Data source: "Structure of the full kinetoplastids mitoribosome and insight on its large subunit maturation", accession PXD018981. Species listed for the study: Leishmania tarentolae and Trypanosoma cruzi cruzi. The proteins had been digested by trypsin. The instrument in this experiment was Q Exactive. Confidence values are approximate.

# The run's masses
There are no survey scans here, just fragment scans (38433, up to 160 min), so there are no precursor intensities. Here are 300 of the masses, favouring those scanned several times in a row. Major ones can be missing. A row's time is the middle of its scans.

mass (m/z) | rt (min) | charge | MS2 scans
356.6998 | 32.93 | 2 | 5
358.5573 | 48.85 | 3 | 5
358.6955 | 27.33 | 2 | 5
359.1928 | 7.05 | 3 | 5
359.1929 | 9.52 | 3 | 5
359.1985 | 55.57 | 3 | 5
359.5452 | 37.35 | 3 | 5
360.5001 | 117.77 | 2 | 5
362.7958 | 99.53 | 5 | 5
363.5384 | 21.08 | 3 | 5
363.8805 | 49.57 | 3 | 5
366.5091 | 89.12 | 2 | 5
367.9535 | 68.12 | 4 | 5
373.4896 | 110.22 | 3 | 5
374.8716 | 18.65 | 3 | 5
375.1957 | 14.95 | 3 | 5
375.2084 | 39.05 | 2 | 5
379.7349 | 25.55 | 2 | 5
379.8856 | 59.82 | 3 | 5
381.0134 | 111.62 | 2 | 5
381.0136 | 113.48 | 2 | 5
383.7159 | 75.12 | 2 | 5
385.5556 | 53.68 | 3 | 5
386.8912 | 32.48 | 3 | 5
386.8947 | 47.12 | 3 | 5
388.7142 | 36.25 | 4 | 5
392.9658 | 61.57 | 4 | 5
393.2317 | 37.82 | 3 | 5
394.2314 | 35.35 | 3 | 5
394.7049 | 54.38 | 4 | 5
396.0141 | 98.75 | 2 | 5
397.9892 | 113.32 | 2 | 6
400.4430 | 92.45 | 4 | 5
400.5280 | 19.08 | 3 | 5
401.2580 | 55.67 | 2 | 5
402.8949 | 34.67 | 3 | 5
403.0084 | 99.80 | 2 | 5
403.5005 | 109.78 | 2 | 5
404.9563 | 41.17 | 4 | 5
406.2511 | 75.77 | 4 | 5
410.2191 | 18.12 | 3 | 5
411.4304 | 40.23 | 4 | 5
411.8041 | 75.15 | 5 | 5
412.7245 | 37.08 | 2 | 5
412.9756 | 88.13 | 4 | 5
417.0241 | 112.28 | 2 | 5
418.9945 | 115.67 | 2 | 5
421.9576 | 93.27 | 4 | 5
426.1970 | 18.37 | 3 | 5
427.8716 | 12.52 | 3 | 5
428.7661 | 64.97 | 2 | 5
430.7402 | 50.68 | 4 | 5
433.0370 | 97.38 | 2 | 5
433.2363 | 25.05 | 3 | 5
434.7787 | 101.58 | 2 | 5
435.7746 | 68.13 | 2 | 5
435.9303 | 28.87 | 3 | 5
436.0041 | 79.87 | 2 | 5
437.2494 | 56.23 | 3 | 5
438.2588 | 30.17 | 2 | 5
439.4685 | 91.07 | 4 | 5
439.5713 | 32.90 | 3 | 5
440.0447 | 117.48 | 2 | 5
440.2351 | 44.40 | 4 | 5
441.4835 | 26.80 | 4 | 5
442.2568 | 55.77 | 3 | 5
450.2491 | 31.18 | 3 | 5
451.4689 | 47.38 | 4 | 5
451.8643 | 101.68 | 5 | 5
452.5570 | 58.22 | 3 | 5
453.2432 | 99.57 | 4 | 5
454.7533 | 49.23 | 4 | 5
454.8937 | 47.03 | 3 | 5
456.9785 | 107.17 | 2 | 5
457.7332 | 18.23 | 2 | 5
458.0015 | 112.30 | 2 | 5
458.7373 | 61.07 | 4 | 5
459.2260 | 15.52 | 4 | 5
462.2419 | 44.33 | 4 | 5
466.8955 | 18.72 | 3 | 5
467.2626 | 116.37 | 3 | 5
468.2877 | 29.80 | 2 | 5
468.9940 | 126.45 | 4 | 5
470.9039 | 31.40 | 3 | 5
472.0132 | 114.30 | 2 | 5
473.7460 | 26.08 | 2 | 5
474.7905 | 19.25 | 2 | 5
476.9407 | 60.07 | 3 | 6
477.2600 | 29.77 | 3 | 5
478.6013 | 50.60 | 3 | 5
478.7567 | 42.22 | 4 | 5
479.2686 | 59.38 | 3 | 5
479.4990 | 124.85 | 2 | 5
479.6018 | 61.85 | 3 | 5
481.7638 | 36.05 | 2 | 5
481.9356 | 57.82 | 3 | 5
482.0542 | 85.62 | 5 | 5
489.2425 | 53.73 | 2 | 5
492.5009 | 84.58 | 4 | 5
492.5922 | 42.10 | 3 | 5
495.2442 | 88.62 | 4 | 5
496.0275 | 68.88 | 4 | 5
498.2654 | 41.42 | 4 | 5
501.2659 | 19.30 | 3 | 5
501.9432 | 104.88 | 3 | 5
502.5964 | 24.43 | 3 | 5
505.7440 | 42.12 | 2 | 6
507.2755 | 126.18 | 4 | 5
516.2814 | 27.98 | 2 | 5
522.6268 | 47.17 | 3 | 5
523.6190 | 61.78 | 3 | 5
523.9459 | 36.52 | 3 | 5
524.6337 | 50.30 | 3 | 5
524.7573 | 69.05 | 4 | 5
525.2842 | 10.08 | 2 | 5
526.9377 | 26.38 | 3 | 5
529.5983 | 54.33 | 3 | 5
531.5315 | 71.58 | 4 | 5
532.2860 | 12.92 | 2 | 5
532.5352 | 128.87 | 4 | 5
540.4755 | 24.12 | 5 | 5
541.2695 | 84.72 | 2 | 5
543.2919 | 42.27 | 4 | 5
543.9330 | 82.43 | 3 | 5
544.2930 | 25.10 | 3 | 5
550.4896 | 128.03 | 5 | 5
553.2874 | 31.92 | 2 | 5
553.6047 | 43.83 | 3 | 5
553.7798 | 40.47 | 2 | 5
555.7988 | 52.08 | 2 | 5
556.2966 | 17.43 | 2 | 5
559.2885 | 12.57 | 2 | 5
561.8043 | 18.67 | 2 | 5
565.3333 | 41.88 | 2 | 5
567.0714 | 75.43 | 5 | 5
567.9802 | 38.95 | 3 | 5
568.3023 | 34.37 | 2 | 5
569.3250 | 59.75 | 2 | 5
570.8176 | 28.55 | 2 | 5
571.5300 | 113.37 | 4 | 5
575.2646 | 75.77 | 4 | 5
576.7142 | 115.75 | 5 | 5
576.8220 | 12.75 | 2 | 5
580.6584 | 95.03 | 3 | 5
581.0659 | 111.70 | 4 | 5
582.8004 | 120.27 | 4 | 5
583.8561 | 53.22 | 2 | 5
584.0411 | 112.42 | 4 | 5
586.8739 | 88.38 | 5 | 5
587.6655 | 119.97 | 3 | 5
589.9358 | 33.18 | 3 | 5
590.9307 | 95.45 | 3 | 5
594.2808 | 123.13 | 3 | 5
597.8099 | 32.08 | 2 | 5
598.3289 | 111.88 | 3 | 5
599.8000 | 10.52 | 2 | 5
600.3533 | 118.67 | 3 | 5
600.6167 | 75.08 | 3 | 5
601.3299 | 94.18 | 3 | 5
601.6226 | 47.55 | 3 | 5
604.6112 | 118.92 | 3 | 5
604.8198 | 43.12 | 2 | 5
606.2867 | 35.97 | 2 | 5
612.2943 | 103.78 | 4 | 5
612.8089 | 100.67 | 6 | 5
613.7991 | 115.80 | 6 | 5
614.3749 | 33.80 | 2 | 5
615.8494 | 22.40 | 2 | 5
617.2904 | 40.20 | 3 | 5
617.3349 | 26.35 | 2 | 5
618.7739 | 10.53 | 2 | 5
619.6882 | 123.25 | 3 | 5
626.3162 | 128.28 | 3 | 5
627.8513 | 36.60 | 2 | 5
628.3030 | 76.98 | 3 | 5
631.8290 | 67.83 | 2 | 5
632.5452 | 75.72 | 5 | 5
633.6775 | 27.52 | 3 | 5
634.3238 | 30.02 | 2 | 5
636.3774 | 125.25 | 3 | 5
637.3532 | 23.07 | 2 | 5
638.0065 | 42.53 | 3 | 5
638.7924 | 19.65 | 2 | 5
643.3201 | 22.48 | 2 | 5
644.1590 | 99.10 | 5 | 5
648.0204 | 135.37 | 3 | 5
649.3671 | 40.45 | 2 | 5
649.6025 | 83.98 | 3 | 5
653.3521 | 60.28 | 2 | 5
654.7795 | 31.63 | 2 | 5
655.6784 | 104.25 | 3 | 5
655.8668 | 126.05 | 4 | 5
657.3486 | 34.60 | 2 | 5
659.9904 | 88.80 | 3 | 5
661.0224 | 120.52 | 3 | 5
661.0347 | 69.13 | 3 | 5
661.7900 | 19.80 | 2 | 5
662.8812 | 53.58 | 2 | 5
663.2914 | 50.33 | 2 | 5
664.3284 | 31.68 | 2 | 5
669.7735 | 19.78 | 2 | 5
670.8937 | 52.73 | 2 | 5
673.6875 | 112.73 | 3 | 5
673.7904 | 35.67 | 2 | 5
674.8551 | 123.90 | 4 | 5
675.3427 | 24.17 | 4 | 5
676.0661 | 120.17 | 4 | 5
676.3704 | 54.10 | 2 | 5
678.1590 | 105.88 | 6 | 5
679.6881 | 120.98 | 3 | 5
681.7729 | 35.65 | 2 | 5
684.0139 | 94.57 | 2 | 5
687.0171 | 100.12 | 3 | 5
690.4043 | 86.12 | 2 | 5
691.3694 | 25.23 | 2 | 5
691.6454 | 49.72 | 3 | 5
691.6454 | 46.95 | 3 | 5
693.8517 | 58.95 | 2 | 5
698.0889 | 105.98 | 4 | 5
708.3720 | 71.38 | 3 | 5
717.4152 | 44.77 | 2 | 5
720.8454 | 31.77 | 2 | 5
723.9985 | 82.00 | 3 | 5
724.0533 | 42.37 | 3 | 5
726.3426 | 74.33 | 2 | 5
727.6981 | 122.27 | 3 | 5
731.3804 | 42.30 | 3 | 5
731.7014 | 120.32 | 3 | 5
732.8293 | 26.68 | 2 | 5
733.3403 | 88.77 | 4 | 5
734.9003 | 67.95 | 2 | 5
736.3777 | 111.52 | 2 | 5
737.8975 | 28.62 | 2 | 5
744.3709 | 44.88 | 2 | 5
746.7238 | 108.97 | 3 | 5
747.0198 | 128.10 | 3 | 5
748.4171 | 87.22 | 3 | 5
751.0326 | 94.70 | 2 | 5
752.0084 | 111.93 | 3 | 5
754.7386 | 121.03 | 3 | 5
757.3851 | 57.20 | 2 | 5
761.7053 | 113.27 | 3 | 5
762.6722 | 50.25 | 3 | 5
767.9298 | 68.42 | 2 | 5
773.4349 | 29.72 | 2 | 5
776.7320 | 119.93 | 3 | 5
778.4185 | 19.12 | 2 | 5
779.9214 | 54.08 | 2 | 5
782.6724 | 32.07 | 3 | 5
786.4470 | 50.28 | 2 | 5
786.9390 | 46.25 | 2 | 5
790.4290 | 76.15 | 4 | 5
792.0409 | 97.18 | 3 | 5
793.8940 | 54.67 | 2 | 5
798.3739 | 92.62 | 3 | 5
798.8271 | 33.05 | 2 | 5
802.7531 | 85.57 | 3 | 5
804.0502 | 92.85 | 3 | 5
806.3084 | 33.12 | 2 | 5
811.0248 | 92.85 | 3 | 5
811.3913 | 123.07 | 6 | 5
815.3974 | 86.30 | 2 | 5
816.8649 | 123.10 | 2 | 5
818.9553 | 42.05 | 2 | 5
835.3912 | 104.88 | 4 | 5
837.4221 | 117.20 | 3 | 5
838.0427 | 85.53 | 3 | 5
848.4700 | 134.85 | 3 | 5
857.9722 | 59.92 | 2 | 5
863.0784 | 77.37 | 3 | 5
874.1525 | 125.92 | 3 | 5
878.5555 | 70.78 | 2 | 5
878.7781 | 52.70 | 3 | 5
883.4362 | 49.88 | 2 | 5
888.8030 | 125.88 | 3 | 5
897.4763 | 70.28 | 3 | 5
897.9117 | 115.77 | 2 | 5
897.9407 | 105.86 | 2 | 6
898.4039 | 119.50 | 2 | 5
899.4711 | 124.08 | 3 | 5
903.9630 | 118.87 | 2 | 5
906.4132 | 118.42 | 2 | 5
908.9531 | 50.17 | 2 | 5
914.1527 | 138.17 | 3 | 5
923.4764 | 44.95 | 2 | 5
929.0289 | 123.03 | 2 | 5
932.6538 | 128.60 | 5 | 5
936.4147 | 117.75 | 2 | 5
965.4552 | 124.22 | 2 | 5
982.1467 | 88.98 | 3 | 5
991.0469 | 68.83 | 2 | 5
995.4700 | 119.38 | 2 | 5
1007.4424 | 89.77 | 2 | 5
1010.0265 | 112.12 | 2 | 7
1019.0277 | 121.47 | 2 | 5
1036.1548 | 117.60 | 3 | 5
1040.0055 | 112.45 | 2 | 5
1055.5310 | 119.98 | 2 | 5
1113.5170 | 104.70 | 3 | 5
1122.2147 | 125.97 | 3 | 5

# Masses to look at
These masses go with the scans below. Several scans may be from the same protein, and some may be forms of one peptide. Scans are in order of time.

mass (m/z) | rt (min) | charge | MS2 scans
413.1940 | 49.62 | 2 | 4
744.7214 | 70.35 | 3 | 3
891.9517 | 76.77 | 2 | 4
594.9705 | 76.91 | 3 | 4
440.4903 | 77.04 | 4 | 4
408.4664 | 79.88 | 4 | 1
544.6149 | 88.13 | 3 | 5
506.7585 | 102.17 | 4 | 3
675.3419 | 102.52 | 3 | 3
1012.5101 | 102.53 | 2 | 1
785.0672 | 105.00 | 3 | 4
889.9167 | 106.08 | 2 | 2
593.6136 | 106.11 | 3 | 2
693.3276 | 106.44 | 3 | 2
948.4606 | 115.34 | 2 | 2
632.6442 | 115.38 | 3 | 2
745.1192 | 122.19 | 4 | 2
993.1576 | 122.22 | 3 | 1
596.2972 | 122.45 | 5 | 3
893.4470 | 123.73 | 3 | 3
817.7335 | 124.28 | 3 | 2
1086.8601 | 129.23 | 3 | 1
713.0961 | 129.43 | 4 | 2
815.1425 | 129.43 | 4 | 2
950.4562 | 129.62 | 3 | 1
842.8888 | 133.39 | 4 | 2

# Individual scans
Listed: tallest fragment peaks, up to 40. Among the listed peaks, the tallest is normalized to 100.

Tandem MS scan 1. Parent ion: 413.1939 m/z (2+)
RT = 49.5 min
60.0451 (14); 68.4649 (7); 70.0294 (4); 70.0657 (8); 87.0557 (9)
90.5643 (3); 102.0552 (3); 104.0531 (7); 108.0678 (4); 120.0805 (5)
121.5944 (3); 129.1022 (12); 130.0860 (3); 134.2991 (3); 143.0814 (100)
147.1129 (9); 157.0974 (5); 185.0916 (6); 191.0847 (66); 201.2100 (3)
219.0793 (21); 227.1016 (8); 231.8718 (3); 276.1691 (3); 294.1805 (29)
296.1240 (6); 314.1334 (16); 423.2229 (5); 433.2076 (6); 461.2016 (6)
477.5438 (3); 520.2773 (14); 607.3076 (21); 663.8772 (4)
Suggested sequence: SMSPEFK (0.99)
Protein: Uncharacterized protein (C3747_276g19, A0A2V2VEA0, Trypanosoma cruzi)
Fragment assignments:
- 60.0451: a1
- 70.0657: immonium P
- 102.0552: immonium E
- 104.0531: immonium M
- 120.0805: immonium F
- 129.1022: y1-18
- 130.0860: y1-17
- 147.1129: y1
- 157.0974: int. SP-28
- 185.0916: int. SP
- 191.0847: a2
- 219.0793: b2
- 227.1016: int. PE
- 276.1691: y2-18
- 294.1805: y2
- 296.1240: int. SPE-18
- 314.1334: int. SPE
- 423.2229: y3
- 461.2016: int. SPEF
- 520.2773: y4
- 607.3076: y5

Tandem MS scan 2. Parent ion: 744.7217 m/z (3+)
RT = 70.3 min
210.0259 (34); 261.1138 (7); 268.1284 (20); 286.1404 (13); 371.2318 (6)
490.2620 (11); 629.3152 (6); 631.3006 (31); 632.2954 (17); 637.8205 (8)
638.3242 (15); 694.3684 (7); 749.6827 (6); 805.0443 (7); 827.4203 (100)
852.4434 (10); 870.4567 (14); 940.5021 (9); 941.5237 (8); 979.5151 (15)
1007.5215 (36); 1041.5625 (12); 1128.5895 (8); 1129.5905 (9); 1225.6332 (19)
Suggested sequence: GVHRVGYTHPSTLPVPC(cam)AQR (0.90)
Protein: Uncharacterized protein (C3747_276g19, A0A2V2VEA0, Trypanosoma cruzi)
Fragment assignments:
- 268.1284: int. PST-18
- 286.1404: int. PST
- 631.3006: y5
- 637.8205: b12-18(2+)
- 638.3242: b12-17(2+)
- 694.3684: b13-18(2+)
- 827.4203: y7
- 852.4434: b8-18
- 870.4567: b8
- 940.5021: y8
- 1007.5215: b9
- 1041.5625: y9
- 1128.5895: y10
- 1129.5905: y10+i
- 1225.6332: y11

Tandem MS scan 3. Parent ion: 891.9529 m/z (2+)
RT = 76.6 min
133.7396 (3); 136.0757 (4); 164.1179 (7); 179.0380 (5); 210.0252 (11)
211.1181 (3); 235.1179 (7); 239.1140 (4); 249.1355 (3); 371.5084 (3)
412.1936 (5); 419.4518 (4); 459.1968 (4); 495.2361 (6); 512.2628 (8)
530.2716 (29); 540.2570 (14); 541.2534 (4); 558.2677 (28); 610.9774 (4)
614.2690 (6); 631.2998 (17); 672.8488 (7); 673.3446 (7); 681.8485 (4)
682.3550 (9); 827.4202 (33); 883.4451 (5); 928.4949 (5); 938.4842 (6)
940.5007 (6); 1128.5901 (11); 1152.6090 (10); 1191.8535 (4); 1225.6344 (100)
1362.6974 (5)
Relative to scan 2, this peptide measures about 449.25 Da lighter. The peaks in common include that scan's y5, y7, y8, y10 and y11. Moved by the same mass: that scan's b9 to 558.2677 (b5 here).
Suggested sequence: VGYTHPSTLPVPC(cam)AQR (0.90)
Protein: Uncharacterized protein (C3747_276g19, A0A2V2VEA0, Trypanosoma cruzi)
Fragment assignments:
- 136.0757: immonium Y
- 211.1181: int. TH-28
- 235.1179: int. HP
- 239.1140: int. TH
- 459.1968: int. GYTH
- 530.2716: a5
- 540.2570: b5-18
- 558.2677: b5
- 614.2690: y5-17
- 631.2998: y5
- 672.8488: y12-18(2+)
- 673.3446: y12-17(2+)
- 681.8485: y12(2+)
- 827.4202: y7
- 883.4451: prec-17(2+)
- 938.4842: b9-18
- 940.5007: y8
- 1128.5901: y10
- 1152.6090: b11
- 1225.6344: y11
- 1362.6974: y12

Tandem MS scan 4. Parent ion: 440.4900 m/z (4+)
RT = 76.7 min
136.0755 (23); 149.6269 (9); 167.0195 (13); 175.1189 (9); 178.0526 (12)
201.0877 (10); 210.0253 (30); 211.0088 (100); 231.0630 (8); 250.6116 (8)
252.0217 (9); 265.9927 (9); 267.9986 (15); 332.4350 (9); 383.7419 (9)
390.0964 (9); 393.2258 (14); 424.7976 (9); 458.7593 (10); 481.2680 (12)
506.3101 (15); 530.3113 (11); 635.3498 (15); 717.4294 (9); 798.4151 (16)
Suggested sequence: KRLPNNTHYELFAR (0.90)
Protein: Uncharacterized protein (C3747_276g19, A0A2V2VEA0, Trypanosoma cruzi)
Fragment assignments:
- 136.0755: immonium Y
- 175.1189: y1
- 393.2258: y3
- 481.2680: b8(2+)
- 506.3101: y4
- 635.3498: y5
- 798.4151: y6

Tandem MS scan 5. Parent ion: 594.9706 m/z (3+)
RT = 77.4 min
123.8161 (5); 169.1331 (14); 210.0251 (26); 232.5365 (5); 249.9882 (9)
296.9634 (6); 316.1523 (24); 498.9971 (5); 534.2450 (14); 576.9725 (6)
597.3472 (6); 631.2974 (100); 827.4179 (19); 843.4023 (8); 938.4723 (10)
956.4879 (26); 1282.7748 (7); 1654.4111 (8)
Suggested sequence: VGYTHPSTLPVPC(cam)AQR (0.90)
Protein: Uncharacterized protein (C3747_276g19, A0A2V2VEA0, Trypanosoma cruzi)
Fragment assignments:
- 316.1523: y5(2+)
- 534.2450: y4
- 631.2974: y5
- 827.4179: y7
- 843.4023: b8
- 938.4723: b9-18
- 956.4879: b9

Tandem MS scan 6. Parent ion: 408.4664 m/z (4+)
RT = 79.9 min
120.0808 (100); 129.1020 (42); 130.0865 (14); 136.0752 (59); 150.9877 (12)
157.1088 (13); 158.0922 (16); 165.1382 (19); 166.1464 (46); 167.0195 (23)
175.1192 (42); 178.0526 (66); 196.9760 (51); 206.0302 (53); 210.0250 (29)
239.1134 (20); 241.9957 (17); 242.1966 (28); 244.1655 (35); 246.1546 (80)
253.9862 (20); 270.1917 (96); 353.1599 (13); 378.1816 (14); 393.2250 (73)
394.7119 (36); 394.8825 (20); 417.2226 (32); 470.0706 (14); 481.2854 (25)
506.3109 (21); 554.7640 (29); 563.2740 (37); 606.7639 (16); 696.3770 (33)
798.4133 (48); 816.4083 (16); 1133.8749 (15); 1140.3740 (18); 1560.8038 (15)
Compared with scan 4, the neutral mass is about 128.09 Da lighter. Shared peaks include that scan's y1, y3, y4 and y6. Moved by the same mass, divided by the ion's charge: that scan's b8(2+) to 417.2226 (b7(2+) here).
Suggested sequence: RLPNNTHYELFAR (0.99)
Protein: Uncharacterized protein (C3747_276g19, A0A2V2VEA0, Trypanosoma cruzi)
Fragment assignments:
- 120.0808: immonium F
- 136.0752: immonium Y
- 157.1088: y1-18
- 158.0922: y1-17
- 175.1192: y1
- 239.1134: int. TH
- 242.1966: a2
- 246.1546: y2
- 270.1917: b2
- 393.2250: y3
- 417.2226: b7(2+)
- 481.2854: b4
- 506.3109: y4
- 554.7640: b9-17(2+)
- 563.2740: b9(2+)
- 696.3770: b6
- 798.4133: y6
- 816.4083: b7-17

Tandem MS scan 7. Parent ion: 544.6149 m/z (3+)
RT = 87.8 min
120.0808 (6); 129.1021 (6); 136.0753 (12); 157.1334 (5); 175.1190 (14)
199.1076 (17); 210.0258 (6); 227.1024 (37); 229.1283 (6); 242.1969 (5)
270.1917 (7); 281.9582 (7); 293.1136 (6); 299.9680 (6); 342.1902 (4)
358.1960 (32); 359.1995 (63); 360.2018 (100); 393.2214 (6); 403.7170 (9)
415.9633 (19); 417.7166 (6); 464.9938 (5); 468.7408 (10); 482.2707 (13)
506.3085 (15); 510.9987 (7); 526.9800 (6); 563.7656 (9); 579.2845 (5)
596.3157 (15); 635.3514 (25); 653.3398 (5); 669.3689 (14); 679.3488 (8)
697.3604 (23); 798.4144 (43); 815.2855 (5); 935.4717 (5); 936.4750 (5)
Against scan 6, the neutral mass is about 0.99 Da heavier. Recurring here: scan 6's b2, y1, y3, y4 and y6. Shifted by that mass, divided by the ion's charge: scan 6's b4 to 482.2707, b6 to 697.3604, b7(2+) to 417.7166, b9(2+) to 563.7656.
Suggested sequence: RLPN(deam)NTHYELFAR (0.90); alternatively RLPNN(deam)THYELFAR (0.10)
Protein: Uncharacterized protein (C3747_276g19, A0A2V2VEA0, Trypanosoma cruzi)
Fragment assignments under the best match:
- 120.0808: immonium F
- 136.0753: immonium Y
- 175.1190: y1
- 229.1283: y2-17
- 242.1969: a2
- 270.1917: b2
- 393.2214: y3
- 417.7166: b7(2+)
- 482.2707: b4
- 506.3085: y4
- 563.7656: b9(2+)
- 579.2845: b5-17
- 596.3157: b5
- 635.3514: y5
- 669.3689: a6
- 679.3488: b6-18
- 697.3604: b6
- 798.4144: y6
- 935.4717: y7
- 936.4750: y7+i

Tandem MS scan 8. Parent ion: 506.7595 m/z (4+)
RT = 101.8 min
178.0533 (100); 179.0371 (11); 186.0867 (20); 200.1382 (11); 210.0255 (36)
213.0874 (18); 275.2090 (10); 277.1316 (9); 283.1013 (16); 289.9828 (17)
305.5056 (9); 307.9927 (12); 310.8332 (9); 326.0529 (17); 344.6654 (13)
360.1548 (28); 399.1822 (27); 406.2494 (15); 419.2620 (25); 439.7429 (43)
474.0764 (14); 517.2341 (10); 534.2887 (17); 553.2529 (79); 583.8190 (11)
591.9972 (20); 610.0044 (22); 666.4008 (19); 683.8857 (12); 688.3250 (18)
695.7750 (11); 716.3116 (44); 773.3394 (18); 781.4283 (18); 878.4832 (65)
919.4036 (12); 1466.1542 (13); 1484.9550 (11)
Suggested sequence: EMRPGYGQNLPDFIMKK (0.90)
Protein: Uncharacterized protein (C3747_276g19, A0A2V2VEA0, Trypanosoma cruzi)
Fragment assignments:
- 186.0867: int. GQ
- 213.0874: int. PD
- 275.2090: y2
- 277.1316: b5-18(2+)
- 360.1548: int. PDF
- 399.1822: b3-18
- 406.2494: y3
- 439.7429: y7(2+)
- 517.2341: b9(2+)
- 553.2529: b5-18
- 666.4008: y5
- 716.3116: b6-18
- 773.3394: b7-18
- 781.4283: y6
- 878.4832: y7
- 919.4036: b8

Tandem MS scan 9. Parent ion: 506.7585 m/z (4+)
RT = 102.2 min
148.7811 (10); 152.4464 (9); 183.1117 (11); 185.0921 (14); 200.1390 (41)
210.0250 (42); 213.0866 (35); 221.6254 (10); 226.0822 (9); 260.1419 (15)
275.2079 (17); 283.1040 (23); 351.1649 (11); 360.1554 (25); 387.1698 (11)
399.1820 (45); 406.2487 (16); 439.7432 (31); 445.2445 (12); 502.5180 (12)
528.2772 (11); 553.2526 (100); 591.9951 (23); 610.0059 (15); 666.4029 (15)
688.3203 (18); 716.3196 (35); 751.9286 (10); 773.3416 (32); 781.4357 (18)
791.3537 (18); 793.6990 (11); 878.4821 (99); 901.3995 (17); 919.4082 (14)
Same precursor as scan 8 and at about the same time. The peaks in common include that scan's b8, y2, y3, y5, y6, y7 and y7(2+).
Suggested sequence: EMRPGYGQNLPDFIMKK (0.90)
Protein: Uncharacterized protein (C3747_276g19, A0A2V2VEA0, Trypanosoma cruzi)
Fragment assignments:
- 185.0921: int. PD-28
- 213.0866: int. PD
- 260.1419: int. MK
- 275.2079: y2
- 360.1554: int. PDF
- 387.1698: b7-18(2+)
- 399.1820: b3-18
- 406.2487: y3
- 439.7432: y7(2+)
- 553.2526: b5-18
- 666.4029: y5
- 716.3196: b6-18
- 773.3416: b7-18
- 781.4357: y6
- 791.3537: b7
- 878.4821: y7
- 901.3995: b8-18
- 919.4082: b8

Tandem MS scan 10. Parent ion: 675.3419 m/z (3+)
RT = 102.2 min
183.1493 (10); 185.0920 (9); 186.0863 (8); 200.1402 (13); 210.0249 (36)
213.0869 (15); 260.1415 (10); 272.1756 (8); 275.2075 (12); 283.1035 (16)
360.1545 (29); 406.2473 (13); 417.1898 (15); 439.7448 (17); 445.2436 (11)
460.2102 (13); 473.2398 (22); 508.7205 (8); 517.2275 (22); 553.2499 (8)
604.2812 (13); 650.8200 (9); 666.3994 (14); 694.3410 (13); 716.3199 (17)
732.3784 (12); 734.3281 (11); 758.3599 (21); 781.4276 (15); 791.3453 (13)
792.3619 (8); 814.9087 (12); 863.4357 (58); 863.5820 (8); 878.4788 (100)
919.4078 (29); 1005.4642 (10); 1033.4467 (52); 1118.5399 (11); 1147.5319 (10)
The same neutral mass as scan 9, at another charge and at about the same time. The peaks in common include scan 9's b7, b8, y2, y3, y5, y6, y7 and y7(2+).
Suggested sequence: EMRPGYGQNLPDFIMKK (0.99)
Protein: Uncharacterized protein (C3747_276g19, A0A2V2VEA0, Trypanosoma cruzi)
Fragment assignments:
- 185.0920: int. PD-28
- 186.0863: int. GQ
- 213.0869: int. PD
- 260.1415: int. MK
- 275.2075: y2
- 360.1545: int. PDF
- 406.2473: y3
- 417.1898: b3
- 439.7448: y7(2+)
- 460.2102: b8(2+)
- 473.2398: int. LPDF
- 508.7205: b9-17(2+)
- 517.2275: b9(2+)
- 553.2499: b5-18
- 604.2812: int. PDFIM
- 666.3994: y5
- 716.3199: b6-18
- 732.3784: int. PDFIMK
- 734.3281: b6
- 781.4276: y6
- 791.3453: b7
- 878.4788: y7
- 919.4078: b8
- 1033.4467: b9

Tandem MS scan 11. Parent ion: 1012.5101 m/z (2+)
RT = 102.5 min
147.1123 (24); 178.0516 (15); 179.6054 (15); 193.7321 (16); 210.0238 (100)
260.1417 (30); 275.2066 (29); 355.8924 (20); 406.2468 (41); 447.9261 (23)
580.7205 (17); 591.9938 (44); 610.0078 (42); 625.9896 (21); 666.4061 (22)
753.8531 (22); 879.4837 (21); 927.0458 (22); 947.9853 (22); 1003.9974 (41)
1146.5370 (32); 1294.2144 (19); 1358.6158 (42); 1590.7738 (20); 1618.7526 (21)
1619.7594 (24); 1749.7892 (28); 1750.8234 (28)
The same neutral mass as scan 9, at another charge and at about the same time. Recurring here: that scan's y2, y3 and y5.
Suggested sequence: EMRPGYGQNLPDFIMKK (0.90)
Protein: Uncharacterized protein (C3747_276g19, A0A2V2VEA0, Trypanosoma cruzi)
Fragment assignments:
- 147.1123: y1
- 260.1417: int. MK
- 275.2066: y2
- 406.2468: y3
- 666.4061: y5
- 947.9853: y16(2+)
- 1003.9974: prec-17(2+)
- 1146.5370: b10
- 1358.6158: b12
- 1590.7738: y14-17
- 1618.7526: b14
- 1619.7594: b14+i
- 1749.7892: b15

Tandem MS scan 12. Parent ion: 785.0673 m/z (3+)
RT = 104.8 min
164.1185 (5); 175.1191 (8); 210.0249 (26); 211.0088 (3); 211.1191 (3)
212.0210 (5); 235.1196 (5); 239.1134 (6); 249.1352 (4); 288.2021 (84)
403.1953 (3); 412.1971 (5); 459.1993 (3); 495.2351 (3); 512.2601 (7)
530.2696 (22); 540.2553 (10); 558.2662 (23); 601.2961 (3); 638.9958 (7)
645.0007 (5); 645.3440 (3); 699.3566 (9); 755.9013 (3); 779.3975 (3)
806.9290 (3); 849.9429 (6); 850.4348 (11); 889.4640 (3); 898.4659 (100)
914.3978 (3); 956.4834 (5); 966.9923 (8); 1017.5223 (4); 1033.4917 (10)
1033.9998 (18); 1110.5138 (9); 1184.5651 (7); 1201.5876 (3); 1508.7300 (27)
Against scan 3, the neutral mass is about 570.29 Da heavier. The peaks in common include scan 3's b5. Shifted by that mass, divided by the ion's charge: that scan's y5 to 1201.5876 (y9 here), y12(2+) to 966.9923 (y16(2+) here).
Suggested sequence: VGYTHPSTLPVPC(cam)AQRWDLR (0.90)
Protein: Uncharacterized protein (C3747_276g19, A0A2V2VEA0, Trypanosoma cruzi)
Fragment assignments:
- 175.1191: y1
- 211.1191: int. TH-28
- 235.1196: int. HP
- 239.1134: int. TH
- 288.2021: y2
- 403.1953: b4-18
- 459.1993: int. GYTH
- 530.2696: a5
- 540.2553: b5-18
- 558.2662: b5
- 601.2961: y9(2+)
- 699.3566: y11(2+)
- 755.9013: y12(2+)
- 779.3975: prec-17(3+)
- 849.9429: y14(2+)
- 889.4640: y15-18(2+)
- 898.4659: y15(2+)
- 956.4834: b9
- 966.9923: y16(2+)
- 1017.5223: y17(2+)
- 1033.4917: b18(2+)
- 1033.9998: b18(2+)+i
- 1184.5651: y9-17
- 1201.5876: y9

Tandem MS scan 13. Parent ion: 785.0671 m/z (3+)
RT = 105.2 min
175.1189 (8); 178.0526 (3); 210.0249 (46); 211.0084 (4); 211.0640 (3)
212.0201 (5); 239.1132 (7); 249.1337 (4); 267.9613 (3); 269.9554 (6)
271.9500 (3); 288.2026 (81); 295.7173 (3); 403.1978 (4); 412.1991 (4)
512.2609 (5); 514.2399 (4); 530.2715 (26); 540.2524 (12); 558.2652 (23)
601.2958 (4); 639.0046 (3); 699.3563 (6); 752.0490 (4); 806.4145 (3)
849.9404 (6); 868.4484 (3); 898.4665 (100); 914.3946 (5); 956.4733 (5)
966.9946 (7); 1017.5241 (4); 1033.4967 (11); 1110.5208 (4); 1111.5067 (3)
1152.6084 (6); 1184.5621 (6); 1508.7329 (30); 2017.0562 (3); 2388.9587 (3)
Same precursor as scan 12 and at about the same time. The peaks in common include that scan's y1, y2, y9(2+), y11(2+), y14(2+), y15(2+), y16(2+) and y17(2+).
Suggested sequence: VGYTHPSTLPVPC(cam)AQRWDLR (0.90)
Protein: Uncharacterized protein (C3747_276g19, A0A2V2VEA0, Trypanosoma cruzi)
Fragment assignments:
- 175.1189: y1
- 239.1132: int. TH
- 288.2026: y2
- 403.1978: b4-18
- 530.2715: a5
- 540.2524: b5-18
- 558.2652: b5
- 601.2958: y9(2+)
- 699.3563: y11(2+)
- 806.4145: y13(2+)
- 849.9404: y14(2+)
- 898.4665: y15(2+)
- 956.4733: b9
- 966.9946: y16(2+)
- 1017.5241: y17(2+)
- 1033.4967: b18(2+)
- 1152.6084: b11
- 1184.5621: y9-17

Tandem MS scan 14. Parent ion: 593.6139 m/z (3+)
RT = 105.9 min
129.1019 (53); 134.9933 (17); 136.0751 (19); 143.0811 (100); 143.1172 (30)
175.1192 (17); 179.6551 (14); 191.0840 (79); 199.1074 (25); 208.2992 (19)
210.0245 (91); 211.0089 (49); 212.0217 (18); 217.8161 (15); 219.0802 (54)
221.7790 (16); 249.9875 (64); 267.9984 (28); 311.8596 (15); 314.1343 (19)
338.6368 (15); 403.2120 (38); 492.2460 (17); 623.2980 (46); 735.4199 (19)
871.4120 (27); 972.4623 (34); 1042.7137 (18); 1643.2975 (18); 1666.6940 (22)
Suggested sequence: SMSPEFKTFTGYPMR (0.90)
Protein: Uncharacterized protein (C3747_276g19, A0A2V2VEA0, Trypanosoma cruzi)
Fragment assignments:
- 136.0751: immonium Y
- 175.1192: y1
- 191.0840: a2
- 219.0802: b2
- 314.1343: int. SPE
- 403.2120: y3
- 623.2980: y5
- 871.4120: y7
- 972.4623: y8

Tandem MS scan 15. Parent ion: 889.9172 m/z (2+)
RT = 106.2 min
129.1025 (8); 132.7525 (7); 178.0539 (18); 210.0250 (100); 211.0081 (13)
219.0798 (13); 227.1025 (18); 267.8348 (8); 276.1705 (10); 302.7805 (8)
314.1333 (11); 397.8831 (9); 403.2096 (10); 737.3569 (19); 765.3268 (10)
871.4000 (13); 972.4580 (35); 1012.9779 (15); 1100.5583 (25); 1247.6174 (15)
The same neutral mass as scan 14, in a different charge state and at about the same time. Recurring here: scan 14's b2, y3, y7 and y8.
Suggested sequence: SMSPEFKTFTGYPMR (0.99)
Protein: Uncharacterized protein (C3747_276g19, A0A2V2VEA0, Trypanosoma cruzi)
Fragment assignments:
- 219.0798: b2
- 314.1333: int. SPE
- 403.2096: y3
- 737.3569: y12(2+)
- 871.4000: y7
- 972.4580: y8
- 1100.5583: y9
- 1247.6174: y10

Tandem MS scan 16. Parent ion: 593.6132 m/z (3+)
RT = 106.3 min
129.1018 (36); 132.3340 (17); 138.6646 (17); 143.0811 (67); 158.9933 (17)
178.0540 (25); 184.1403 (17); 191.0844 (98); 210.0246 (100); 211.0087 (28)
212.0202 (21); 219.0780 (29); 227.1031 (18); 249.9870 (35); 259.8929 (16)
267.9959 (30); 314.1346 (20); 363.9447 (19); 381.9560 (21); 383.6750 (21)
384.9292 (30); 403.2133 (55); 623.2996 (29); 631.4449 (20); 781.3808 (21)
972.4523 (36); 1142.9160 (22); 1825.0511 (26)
Same neutral mass as scan 15, at another charge and at about the same time. The peaks in common include that scan's b2, y3 and y8.
Suggested sequence: SMSPEFKTFTGYPMR (0.90)
Protein: Uncharacterized protein (C3747_276g19, A0A2V2VEA0, Trypanosoma cruzi)
Fragment assignments:
- 191.0844: a2
- 219.0780: b2
- 314.1346: int. SPE
- 403.2133: y3
- 623.2996: y5
- 972.4523: y8

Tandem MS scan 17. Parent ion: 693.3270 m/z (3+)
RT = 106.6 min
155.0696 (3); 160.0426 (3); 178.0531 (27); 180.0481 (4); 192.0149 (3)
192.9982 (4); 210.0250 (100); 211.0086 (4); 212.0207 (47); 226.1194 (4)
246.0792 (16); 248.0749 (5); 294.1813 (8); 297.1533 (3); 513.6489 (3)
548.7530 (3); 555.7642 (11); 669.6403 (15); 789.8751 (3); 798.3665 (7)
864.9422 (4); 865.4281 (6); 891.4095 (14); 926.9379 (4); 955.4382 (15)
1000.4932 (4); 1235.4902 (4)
Suggested sequence: APGAWQLEDERSMSPEFK (0.90)
Protein: Uncharacterized protein (C3747_276g19, A0A2V2VEA0, Trypanosoma cruzi)
Fragment assignments:
- 226.1194: b3
- 294.1813: y2
- 297.1533: b4
- 555.7642: y9(2+)
- 798.3665: y13(2+)
- 891.4095: y14(2+)
- 926.9379: y15(2+)
- 955.4382: y16(2+)

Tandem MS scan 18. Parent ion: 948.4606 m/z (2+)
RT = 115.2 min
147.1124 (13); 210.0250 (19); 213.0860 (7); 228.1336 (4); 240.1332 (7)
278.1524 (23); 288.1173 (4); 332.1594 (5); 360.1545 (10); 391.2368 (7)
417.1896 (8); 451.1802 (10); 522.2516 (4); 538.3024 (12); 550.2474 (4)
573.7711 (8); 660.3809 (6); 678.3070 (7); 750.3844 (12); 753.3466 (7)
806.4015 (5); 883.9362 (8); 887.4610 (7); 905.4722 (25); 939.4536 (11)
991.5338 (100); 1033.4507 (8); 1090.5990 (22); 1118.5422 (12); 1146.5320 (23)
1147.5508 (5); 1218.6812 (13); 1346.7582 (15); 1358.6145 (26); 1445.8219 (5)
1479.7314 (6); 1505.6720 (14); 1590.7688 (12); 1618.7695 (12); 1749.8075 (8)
Compared with scan 10, this peptide measures about 128.10 Da lighter. Recurring here: that scan's b3 and b9. Shifted by that mass: that scan's y2 to 147.1124 (y1 here), y3 to 278.1524 (y2 here), y5 to 538.3024 (y4 here), y7 to 750.3844 (y6 here).
Suggested sequence: EMRPGYGQNLPDFIMK (0.99)
Protein: Uncharacterized protein (C3747_276g19, A0A2V2VEA0, Trypanosoma cruzi)
Fragment assignments:
- 147.1124: y1
- 213.0860: int. PD
- 228.1336: int. NL
- 278.1524: y2
- 360.1545: int. PDF
- 391.2368: y3
- 417.1896: b3
- 538.3024: y4
- 573.7711: b10(2+)
- 750.3844: y6
- 753.3466: b13(2+)
- 883.9362: y15(2+)
- 939.4536: prec-18(2+)
- 1033.4507: b9
- 1118.5422: a10
- 1146.5320: b10
- 1358.6145: b12
- 1479.7314: y13
- 1505.6720: b13
- 1590.7688: a14
- 1618.7695: b14
- 1749.8075: b15
Likely also present: YTGEVQKVPFSPLQFR, charge 2, m/z 948.51; its peaks: b4 451.1802, b5 550.2474, y5 660.3809, b6 678.3070, b7 806.4015, b8 905.4722, y8 991.5338, y9 1090.5990, y11 1346.7582, y12 1445.8219

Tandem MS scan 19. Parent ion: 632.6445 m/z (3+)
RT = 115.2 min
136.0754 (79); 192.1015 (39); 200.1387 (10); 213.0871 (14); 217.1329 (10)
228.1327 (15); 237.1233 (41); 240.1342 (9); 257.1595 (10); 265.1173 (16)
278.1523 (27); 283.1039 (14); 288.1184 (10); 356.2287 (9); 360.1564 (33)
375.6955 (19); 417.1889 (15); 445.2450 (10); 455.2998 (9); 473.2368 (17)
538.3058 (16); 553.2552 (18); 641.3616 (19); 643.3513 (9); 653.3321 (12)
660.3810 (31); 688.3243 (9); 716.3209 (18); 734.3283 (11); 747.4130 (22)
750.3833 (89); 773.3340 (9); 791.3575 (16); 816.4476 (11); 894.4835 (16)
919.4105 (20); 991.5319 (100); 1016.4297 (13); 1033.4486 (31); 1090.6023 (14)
Same neutral mass as scan 18, at another charge and at about the same time. Shared peaks include scan 18's b3, b9, y2, y4 and y6.
Suggested sequence: EMRPGYGQNLPDFIMK (0.99)
Protein: Uncharacterized protein (C3747_276g19, A0A2V2VEA0, Trypanosoma cruzi)
Fragment assignments:
- 136.0754: immonium Y
- 200.1387: int. NL-28
- 213.0871: int. PD
- 228.1327: int. NL
- 278.1523: y2
- 360.1564: int. PDF
- 375.6955: y6(2+)
- 417.1889: b3
- 473.2368: int. LPDF
- 538.3058: y4
- 553.2552: b5-18
- 653.3321: y5
- 716.3209: b6-18
- 734.3283: b6
- 750.3833: y6
- 773.3340: b7-18
- 791.3575: b7
- 919.4105: b8
- 1016.4297: b9-17
- 1033.4486: b9
Likely also present: YTGEVQKVPFSPLQFR, charge 3, m/z 632.67; its peaks: b2 265.1173, y5 660.3810, y6 747.4130, y7 894.4835, y8 991.5319, y9 1090.6023

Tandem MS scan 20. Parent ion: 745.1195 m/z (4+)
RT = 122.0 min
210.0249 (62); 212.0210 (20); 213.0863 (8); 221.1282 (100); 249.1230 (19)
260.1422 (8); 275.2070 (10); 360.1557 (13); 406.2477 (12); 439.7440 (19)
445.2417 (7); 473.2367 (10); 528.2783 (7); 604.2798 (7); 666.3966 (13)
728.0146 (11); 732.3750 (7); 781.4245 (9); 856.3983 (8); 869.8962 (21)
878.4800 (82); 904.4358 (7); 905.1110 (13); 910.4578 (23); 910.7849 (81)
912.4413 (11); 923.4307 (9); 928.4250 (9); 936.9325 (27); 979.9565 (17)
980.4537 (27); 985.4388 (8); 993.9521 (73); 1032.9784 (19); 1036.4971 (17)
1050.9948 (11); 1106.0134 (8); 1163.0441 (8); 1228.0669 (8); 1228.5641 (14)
Relative to scan 8, the neutral mass is about 953.44 Da heavier. The peaks in common include that scan's y2, y3, y5, y6, y7 and y7(2+). Moved by the same mass, divided by the ion's charge: that scan's b9(2+) to 993.9521 (b17(2+) here).
Suggested sequence: TFTGYPMREMRPGYGQNLPDFIMKK (0.90)
Protein: Uncharacterized protein (C3747_276g19, A0A2V2VEA0, Trypanosoma cruzi)
Fragment assignments:
- 213.0863: int. PD
- 221.1282: a2
- 249.1230: b2
- 260.1422: int. MK
- 275.2070: y2
- 360.1557: int. PDF
- 406.2477: y3
- 439.7440: y7(2+)
- 473.2367: int. LPDF
- 604.2798: int. PDFIM
- 666.3966: y5
- 732.3750: int. PDFIMK
- 781.4245: y6
- 878.4800: y7
- 910.4578: y23(3+)
- 928.4250: b16-17(2+)
- 936.9325: b16(2+)
- 985.4388: b17-17(2+)
- 993.9521: b17(2+)

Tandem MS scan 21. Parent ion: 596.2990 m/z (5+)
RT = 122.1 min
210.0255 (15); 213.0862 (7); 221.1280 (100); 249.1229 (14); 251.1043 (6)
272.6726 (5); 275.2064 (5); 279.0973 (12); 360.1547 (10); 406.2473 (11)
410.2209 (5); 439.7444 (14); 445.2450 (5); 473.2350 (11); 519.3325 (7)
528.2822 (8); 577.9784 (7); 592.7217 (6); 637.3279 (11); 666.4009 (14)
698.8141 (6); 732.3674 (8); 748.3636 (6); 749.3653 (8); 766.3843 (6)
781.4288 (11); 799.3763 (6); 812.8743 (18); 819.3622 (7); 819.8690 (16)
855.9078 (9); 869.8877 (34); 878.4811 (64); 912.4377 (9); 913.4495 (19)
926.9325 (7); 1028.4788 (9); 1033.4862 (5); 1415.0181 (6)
Same neutral mass as scan 20, at another charge and at about the same time. Shared peaks include that scan's b2, y2, y3, y5, y6, y7 and y7(2+).
Suggested sequence: TFTGYPMREMRPGYGQNLPDFIMKK (0.90)
Protein: Uncharacterized protein (C3747_276g19, A0A2V2VEA0, Trypanosoma cruzi)
Fragment assignments:
- 213.0862: int. PD
- 221.1280: a2
- 249.1229: b2
- 275.2064: y2
- 360.1547: int. PDF
- 406.2473: y3
- 439.7444: y7(2+)
- 519.3325: y4
- 637.3279: y11-17(2+)
- 666.4009: y5
- 781.4288: y6
- 878.4811: y7

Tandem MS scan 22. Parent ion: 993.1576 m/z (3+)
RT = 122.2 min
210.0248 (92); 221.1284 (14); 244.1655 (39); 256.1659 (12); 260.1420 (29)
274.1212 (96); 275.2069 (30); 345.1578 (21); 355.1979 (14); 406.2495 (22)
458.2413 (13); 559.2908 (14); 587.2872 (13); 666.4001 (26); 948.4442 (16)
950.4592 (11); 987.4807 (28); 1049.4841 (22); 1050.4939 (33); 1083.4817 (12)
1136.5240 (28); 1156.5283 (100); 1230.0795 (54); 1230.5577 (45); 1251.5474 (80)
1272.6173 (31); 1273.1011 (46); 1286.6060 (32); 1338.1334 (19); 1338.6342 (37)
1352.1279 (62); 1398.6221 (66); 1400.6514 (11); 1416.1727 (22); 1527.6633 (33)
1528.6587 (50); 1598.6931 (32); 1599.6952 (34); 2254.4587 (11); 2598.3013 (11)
Same neutral mass as scan 20, in a different charge state and at about the same time. Recurring here: that scan's y2, y3 and y5.
Suggested sequence: TFTGYPMREMRPGYGQNLPDFIMKK (0.90)
Protein: Uncharacterized protein (C3747_276g19, A0A2V2VEA0, Trypanosoma cruzi)
Fragment assignments:
- 221.1284: a2
- 275.2069: y2
- 406.2495: y3
- 666.4001: y5
- 987.4807: prec-17(3+)
- 1050.4939: b18(2+)
- 1083.4817: b9
- 1156.5283: b20(2+)
- 1286.6060: b22(2+)
- 1352.1279: b23(2+)
- 1416.1727: b24(2+)

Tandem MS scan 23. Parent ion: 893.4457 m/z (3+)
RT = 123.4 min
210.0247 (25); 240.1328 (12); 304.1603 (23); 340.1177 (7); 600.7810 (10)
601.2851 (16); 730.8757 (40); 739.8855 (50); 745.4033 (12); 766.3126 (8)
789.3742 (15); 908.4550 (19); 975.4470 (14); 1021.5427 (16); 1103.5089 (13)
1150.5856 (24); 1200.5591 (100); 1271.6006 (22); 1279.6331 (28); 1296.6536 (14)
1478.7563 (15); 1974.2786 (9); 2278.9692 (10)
Suggested sequence: ARIFQEYIEEKAPGAWQLEDER (0.99)
Protein: Uncharacterized protein (C3747_276g19, A0A2V2VEA0, Trypanosoma cruzi)
Fragment assignments:
- 304.1603: y2
- 600.7810: y10(2+)
- 730.8757: b12-18(2+)
- 739.8855: b12(2+)
- 745.4033: b6
- 789.3742: y6
- 908.4550: b7
- 975.4470: y7
- 1021.5427: b8
- 1103.5089: y9
- 1150.5856: b9
- 1200.5591: y10
- 1271.6006: y11
- 1279.6331: b10
- 1478.7563: b12

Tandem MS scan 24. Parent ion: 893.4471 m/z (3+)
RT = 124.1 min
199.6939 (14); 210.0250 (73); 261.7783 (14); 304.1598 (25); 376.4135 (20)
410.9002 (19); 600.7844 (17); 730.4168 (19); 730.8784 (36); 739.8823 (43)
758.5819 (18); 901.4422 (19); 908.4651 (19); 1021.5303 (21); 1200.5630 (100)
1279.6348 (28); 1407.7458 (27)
Same precursor as scan 23. Shared peaks include that scan's b7, b8, b10, b12(2+), y2, y10 and y10(2+).
Suggested sequence: ARIFQEYIEEKAPGAWQLEDER (0.90)
Protein: Uncharacterized protein (C3747_276g19, A0A2V2VEA0, Trypanosoma cruzi)
Fragment assignments:
- 304.1598: y2
- 600.7844: y10(2+)
- 730.8784: b12-18(2+)
- 739.8823: b12(2+)
- 908.4651: b7
- 1021.5303: b8
- 1200.5630: y10
- 1279.6348: b10
- 1407.7458: b11

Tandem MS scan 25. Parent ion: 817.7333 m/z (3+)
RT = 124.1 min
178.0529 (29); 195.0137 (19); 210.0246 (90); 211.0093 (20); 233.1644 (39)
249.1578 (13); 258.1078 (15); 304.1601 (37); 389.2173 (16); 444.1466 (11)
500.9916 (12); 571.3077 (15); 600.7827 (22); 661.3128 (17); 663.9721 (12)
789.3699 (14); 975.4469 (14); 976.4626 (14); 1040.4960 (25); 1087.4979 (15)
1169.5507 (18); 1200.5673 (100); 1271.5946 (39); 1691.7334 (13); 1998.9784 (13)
Compared with scan 23, the neutral mass is about 227.14 Da lighter. Recurring here: that scan's y2, y6, y7, y10, y10(2+) and y11.
Suggested sequence: IFQEYIEEKAPGAWQLEDER (0.90)
Protein: Uncharacterized protein (C3747_276g19, A0A2V2VEA0, Trypanosoma cruzi)
Fragment assignments:
- 233.1644: a2
- 258.1078: int. QE
- 304.1601: y2
- 389.2173: b3
- 600.7827: y10(2+)
- 661.3128: y5
- 789.3699: y6
- 975.4469: y7
- 1087.4979: y18-17(2+)
- 1169.5507: y19(2+)
- 1200.5673: y10
- 1271.5946: y11

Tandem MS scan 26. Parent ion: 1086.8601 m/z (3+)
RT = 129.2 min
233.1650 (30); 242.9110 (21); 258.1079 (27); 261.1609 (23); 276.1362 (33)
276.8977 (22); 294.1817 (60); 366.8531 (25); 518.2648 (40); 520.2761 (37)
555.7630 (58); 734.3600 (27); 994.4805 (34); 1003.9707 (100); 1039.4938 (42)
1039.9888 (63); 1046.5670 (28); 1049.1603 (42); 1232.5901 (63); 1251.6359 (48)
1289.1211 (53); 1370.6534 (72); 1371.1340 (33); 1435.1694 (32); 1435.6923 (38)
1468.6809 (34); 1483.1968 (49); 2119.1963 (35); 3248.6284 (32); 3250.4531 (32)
Suggested sequence: IFQEYIEEKAPGAWQLEDERSMSPEFK as its M+1 isotope (0.90)
Protein: Uncharacterized protein (C3747_276g19, A0A2V2VEA0, Trypanosoma cruzi)
Fragment assignments:
- 233.1650: a2
- 258.1079: int. QE
- 261.1609: b2
- 276.1362: int. FQ
- 294.1817: y2
- 518.2648: b4
- 520.2761: y4
- 555.7630: y9(2+)
- 1003.9707: y17(2+)
- 1039.4938: y18(2+)
- 1039.9888: y18(2+)+i
- 1232.5901: y21(2+)
- 1251.6359: b10
- 1289.1211: y22(2+)
- 1370.6534: y23(2+)
- 1435.1694: y24(2+)

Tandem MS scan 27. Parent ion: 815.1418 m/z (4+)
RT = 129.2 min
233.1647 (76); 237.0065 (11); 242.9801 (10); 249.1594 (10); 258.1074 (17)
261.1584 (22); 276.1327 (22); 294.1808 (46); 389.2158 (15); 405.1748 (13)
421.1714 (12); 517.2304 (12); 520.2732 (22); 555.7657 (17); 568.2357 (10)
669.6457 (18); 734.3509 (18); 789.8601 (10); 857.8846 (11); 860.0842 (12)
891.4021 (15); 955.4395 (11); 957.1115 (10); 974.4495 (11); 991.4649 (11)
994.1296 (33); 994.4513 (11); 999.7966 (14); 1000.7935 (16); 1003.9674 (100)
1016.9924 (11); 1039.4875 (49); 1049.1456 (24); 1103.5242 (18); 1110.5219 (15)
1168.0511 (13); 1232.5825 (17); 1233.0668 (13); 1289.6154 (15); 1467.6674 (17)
Compared with scan 25, the neutral mass is about 806.36 Da heavier. Shared peaks include scan 25's b3. Shifted by that mass, divided by the ion's charge: that scan's y2 to 1110.5219 (y9 here), y5 to 1467.6674 (y12 here), y10(2+) to 1003.9674 (y17(2+) here).
Suggested sequence: IFQEYIEEKAPGAWQLEDERSMSPEFK (0.99)
Protein: Uncharacterized protein (C3747_276g19, A0A2V2VEA0, Trypanosoma cruzi)
Fragment assignments:
- 233.1647: a2
- 258.1074: int. QE
- 261.1584: b2
- 276.1327: int. FQ
- 294.1808: y2
- 389.2158: b3
- 405.1748: int. FQE
- 421.1714: int. QEY
- 520.2732: y4
- 555.7657: y9(2+)
- 568.2357: int. FQEY
- 669.6457: y17(3+)
- 734.3509: y12(2+)
- 789.8601: y13-17(2+)
- 891.4021: y14(2+)
- 955.4395: y16(2+)
- 957.1115: y24(3+)
- 999.7966: y25(3+)
- 1003.9674: y17(2+)
- 1016.9924: b17(2+)
- 1039.4875: y18(2+)
- 1103.5242: y19(2+)
- 1110.5219: y9
- 1168.0511: y20(2+)
- 1232.5825: y21(2+)
- 1467.6674: y12

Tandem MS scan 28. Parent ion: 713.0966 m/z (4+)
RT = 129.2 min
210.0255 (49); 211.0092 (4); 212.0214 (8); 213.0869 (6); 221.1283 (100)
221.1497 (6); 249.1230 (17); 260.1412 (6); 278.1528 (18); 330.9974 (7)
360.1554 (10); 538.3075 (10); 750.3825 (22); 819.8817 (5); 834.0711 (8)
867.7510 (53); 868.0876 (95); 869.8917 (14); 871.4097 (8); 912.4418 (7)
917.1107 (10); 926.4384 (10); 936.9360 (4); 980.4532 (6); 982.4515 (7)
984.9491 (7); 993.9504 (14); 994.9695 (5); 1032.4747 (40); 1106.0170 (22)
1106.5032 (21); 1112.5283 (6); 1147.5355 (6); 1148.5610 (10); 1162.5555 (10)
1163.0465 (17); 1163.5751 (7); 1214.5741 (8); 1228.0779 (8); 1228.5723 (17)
Compared with scan 20, this peptide measures about 128.09 Da lighter. The peaks in common include that scan's b2, b16(2+) and b17(2+). Moved by the same mass, divided by the ion's charge: that scan's y3 to 278.1528 (y2 here), y5 to 538.3075 (y4 here), y7 to 750.3825 (y6 here), y23(3+) to 867.7510 (y22(3+) here).
Suggested sequence: TFTGYPMREMRPGYGQNLPDFIMK (0.90)
Protein: Uncharacterized protein (C3747_276g19, A0A2V2VEA0, Trypanosoma cruzi)
Fragment assignments:
- 221.1283: a2
- 249.1230: b2
- 260.1412: y2-18
- 278.1528: y2
- 360.1554: int. PDF
- 538.3075: y4
- 750.3825: y6
- 834.0711: y21(3+)
- 867.7510: y22(3+)
- 868.0876: y22(3+)+i
- 936.9360: b16(2+)
- 984.9491: b17-18(2+)
- 993.9504: b17(2+)
- 1147.5355: b20-18(2+)

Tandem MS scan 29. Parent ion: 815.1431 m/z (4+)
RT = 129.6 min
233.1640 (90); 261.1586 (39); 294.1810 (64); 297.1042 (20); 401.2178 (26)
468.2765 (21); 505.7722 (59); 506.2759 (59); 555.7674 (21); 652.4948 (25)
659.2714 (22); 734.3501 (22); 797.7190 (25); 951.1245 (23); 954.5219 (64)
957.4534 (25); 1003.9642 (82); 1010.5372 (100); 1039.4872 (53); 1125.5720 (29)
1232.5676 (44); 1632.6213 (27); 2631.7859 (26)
The same precursor as scan 27 and at about the same time. The peaks in common include that scan's b2, y2, y9(2+), y12(2+), y17(2+), y18(2+) and y21(2+).
Suggested sequence: IFQEYIEEKAPGAWQLEDERSMSPEFK (0.90)
Protein: Uncharacterized protein (C3747_276g19, A0A2V2VEA0, Trypanosoma cruzi)
Fragment assignments:
- 233.1640: a2
- 261.1586: b2
- 294.1810: y2
- 555.7674: y9(2+)
- 734.3501: y12(2+)
- 1003.9642: y17(2+)
- 1039.4872: y18(2+)
- 1232.5676: y21(2+)

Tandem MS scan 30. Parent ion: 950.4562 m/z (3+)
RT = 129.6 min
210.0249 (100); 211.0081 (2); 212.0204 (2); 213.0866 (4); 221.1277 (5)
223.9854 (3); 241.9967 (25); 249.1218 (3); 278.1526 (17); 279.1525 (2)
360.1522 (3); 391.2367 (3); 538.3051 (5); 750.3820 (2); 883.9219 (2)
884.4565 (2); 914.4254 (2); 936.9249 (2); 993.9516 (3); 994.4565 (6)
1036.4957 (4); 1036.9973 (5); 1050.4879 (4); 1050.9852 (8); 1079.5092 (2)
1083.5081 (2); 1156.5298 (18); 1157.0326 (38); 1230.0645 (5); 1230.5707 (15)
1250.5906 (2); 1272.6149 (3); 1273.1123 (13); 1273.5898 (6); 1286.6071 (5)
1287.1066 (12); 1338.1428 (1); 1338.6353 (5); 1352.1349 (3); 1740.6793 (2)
Same neutral mass as scan 28, at another charge and at about the same time. The peaks in common include that scan's b2, b16(2+), b17(2+), y2, y4 and y6.
Suggested sequence: TFTGYPMREMRPGYGQNLPDFIMK (0.90)
Protein: Uncharacterized protein (C3747_276g19, A0A2V2VEA0, Trypanosoma cruzi)
Fragment assignments:
- 221.1277: a2
- 249.1218: b2
- 278.1526: y2
- 360.1522: int. PDF
- 391.2367: y3
- 538.3051: y4
- 750.3820: y6
- 936.9249: b16(2+)
- 993.9516: b17(2+)
- 994.4565: b17(2+)+i
- 1050.4879: b18(2+)
- 1050.9852: b18(2+)+i
- 1156.5298: b20(2+)
- 1157.0326: b20(2+)+i
- 1230.0645: b21(2+)
- 1250.5906: y21(2+)
- 1286.6071: b22(2+)
- 1287.1066: b22(2+)+i
- 1352.1349: b23(2+)

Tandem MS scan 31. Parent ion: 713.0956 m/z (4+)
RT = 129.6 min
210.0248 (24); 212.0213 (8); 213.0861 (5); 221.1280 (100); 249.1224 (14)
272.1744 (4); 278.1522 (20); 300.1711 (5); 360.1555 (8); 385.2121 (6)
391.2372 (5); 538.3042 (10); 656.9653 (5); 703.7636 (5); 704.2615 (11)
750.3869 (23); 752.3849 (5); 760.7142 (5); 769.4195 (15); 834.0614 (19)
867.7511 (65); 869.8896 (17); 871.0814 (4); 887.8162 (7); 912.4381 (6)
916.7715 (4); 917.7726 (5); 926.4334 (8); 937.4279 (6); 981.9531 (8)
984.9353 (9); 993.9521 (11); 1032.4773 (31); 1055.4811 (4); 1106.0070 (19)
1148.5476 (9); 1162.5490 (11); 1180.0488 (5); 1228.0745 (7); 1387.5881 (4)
The same precursor as scan 28 and at about the same time. The peaks in common include scan 28's b2, b17(2+), y2, y4, y6, y21(3+) and y22(3+).
Suggested sequence: TFTGYPMREMRPGYGQNLPDFIMK (0.90)
Protein: Uncharacterized protein (C3747_276g19, A0A2V2VEA0, Trypanosoma cruzi)
Fragment assignments:
- 213.0861: int. PD
- 221.1280: a2
- 249.1224: b2
- 278.1522: y2
- 360.1555: int. PDF
- 391.2372: y3
- 538.3042: y4
- 750.3869: y6
- 760.7142: y19(3+)
- 834.0614: y21(3+)
- 867.7511: y22(3+)
- 916.7715: y23(3+)
- 937.4279: b8-17
- 984.9353: b17-18(2+)
- 993.9521: b17(2+)

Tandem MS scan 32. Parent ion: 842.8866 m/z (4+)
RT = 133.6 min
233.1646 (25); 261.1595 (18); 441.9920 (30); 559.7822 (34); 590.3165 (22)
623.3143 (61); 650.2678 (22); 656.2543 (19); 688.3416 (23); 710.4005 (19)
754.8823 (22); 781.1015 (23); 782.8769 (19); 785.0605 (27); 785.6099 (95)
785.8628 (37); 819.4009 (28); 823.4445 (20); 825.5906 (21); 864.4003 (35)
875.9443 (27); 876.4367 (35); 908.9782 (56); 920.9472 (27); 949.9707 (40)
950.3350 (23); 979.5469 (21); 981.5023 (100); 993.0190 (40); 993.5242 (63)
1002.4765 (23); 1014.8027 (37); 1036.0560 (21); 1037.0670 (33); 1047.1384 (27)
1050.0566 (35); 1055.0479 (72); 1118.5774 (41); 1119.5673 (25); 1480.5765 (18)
Suggested sequence: DIPNEDNAM(ox)YGKYLYDMTVHGTSLPSTYR as its M+1 isotope (0.80); alternatively DIPNEDN(deam)AM(ox)YGKYLYDMTVHGTSLPSTYR (0.05); alternatively anything else (0.15)
Protein: a variant or close relative of Uncharacterized protein (C3747_276g19, A0A2V2VEA0, Trypanosoma cruzi)
Fragment assignments under the best match:
- 559.7822: y10(2+)
- 623.3143: y5
- 782.8769: y14(2+)
- 785.6099: y27(4+)
- 785.8628: y27(4+)+i
- 823.4445: y7
- 864.4003: y15(2+)
- 920.9472: y16(2+)
- 981.5023: y9
- 1002.4765: y17(2+)
- 1014.8027: y26(3+)
- 1047.1384: y27(3+)
- 1118.5774: y10

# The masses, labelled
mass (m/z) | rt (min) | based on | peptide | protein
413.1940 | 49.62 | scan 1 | SMSPEFK | Uncharacterized protein (A0A2V2VEA0)
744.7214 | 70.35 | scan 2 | GVHRVGYTHPSTLPVPC(cam)AQR | Uncharacterized protein (A0A2V2VEA0)
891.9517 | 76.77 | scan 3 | VGYTHPSTLPVPC(cam)AQR | Uncharacterized protein (A0A2V2VEA0)
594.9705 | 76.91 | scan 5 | VGYTHPSTLPVPC(cam)AQR | Uncharacterized protein (A0A2V2VEA0)
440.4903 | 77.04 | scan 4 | KRLPNNTHYELFAR | Uncharacterized protein (A0A2V2VEA0)
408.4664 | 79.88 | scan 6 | RLPNNTHYELFAR | Uncharacterized protein (A0A2V2VEA0)
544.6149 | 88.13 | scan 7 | RLPN(deam)NTHYELFAR (site uncertain) | Uncharacterized protein (A0A2V2VEA0)
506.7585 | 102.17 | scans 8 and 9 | EMRPGYGQNLPDFIMKK | Uncharacterized protein (A0A2V2VEA0)
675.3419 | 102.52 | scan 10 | EMRPGYGQNLPDFIMKK | Uncharacterized protein (A0A2V2VEA0)
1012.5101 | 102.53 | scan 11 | EMRPGYGQNLPDFIMKK | Uncharacterized protein (A0A2V2VEA0)
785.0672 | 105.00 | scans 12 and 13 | VGYTHPSTLPVPC(cam)AQRWDLR | Uncharacterized protein (A0A2V2VEA0)
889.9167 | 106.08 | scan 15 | SMSPEFKTFTGYPMR | Uncharacterized protein (A0A2V2VEA0)
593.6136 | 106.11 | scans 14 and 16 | SMSPEFKTFTGYPMR | Uncharacterized protein (A0A2V2VEA0)
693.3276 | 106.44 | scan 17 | APGAWQLEDERSMSPEFK | Uncharacterized protein (A0A2V2VEA0)
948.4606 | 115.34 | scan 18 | EMRPGYGQNLPDFIMK | Uncharacterized protein (A0A2V2VEA0)
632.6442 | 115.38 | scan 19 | EMRPGYGQNLPDFIMK | Uncharacterized protein (A0A2V2VEA0)
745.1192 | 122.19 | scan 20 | TFTGYPMREMRPGYGQNLPDFIMKK | Uncharacterized protein (A0A2V2VEA0)
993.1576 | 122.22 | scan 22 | TFTGYPMREMRPGYGQNLPDFIMKK | Uncharacterized protein (A0A2V2VEA0)
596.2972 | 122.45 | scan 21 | TFTGYPMREMRPGYGQNLPDFIMKK | Uncharacterized protein (A0A2V2VEA0)
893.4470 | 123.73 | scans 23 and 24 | ARIFQEYIEEKAPGAWQLEDER | Uncharacterized protein (A0A2V2VEA0)
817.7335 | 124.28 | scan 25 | IFQEYIEEKAPGAWQLEDER | Uncharacterized protein (A0A2V2VEA0)
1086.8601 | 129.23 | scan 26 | IFQEYIEEKAPGAWQLEDERSMSPEFK as its M+1 isotope | Uncharacterized protein (A0A2V2VEA0)
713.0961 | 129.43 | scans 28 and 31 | TFTGYPMREMRPGYGQNLPDFIMK | Uncharacterized protein (A0A2V2VEA0)
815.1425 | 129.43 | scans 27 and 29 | IFQEYIEEKAPGAWQLEDERSMSPEFK | Uncharacterized protein (A0A2V2VEA0)
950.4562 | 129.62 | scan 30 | TFTGYPMREMRPGYGQNLPDFIMK | Uncharacterized protein (A0A2V2VEA0)
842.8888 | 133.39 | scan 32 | DIPNEDNAM(ox)YGKYLYDMTVHGTSLPSTYR as its M+1 isotope (uncertain) | a variant or close relative of Uncharacterized protein (A0A2V2VEA0)

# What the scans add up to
- Scans 1, 2, 3, 4, 5, 6, 7, 8, 9, 10, 11, 12, 13, 14, 15, 16, 17, 18, 19, 20, 21, 22, 23, 24, 25, 26, 27, 28, 29, 30, 31 and 32: 16 peptides of Uncharacterized protein (C3747_276g19, A0A2V2VEA0, Trypanosoma cruzi) or of its close relatives.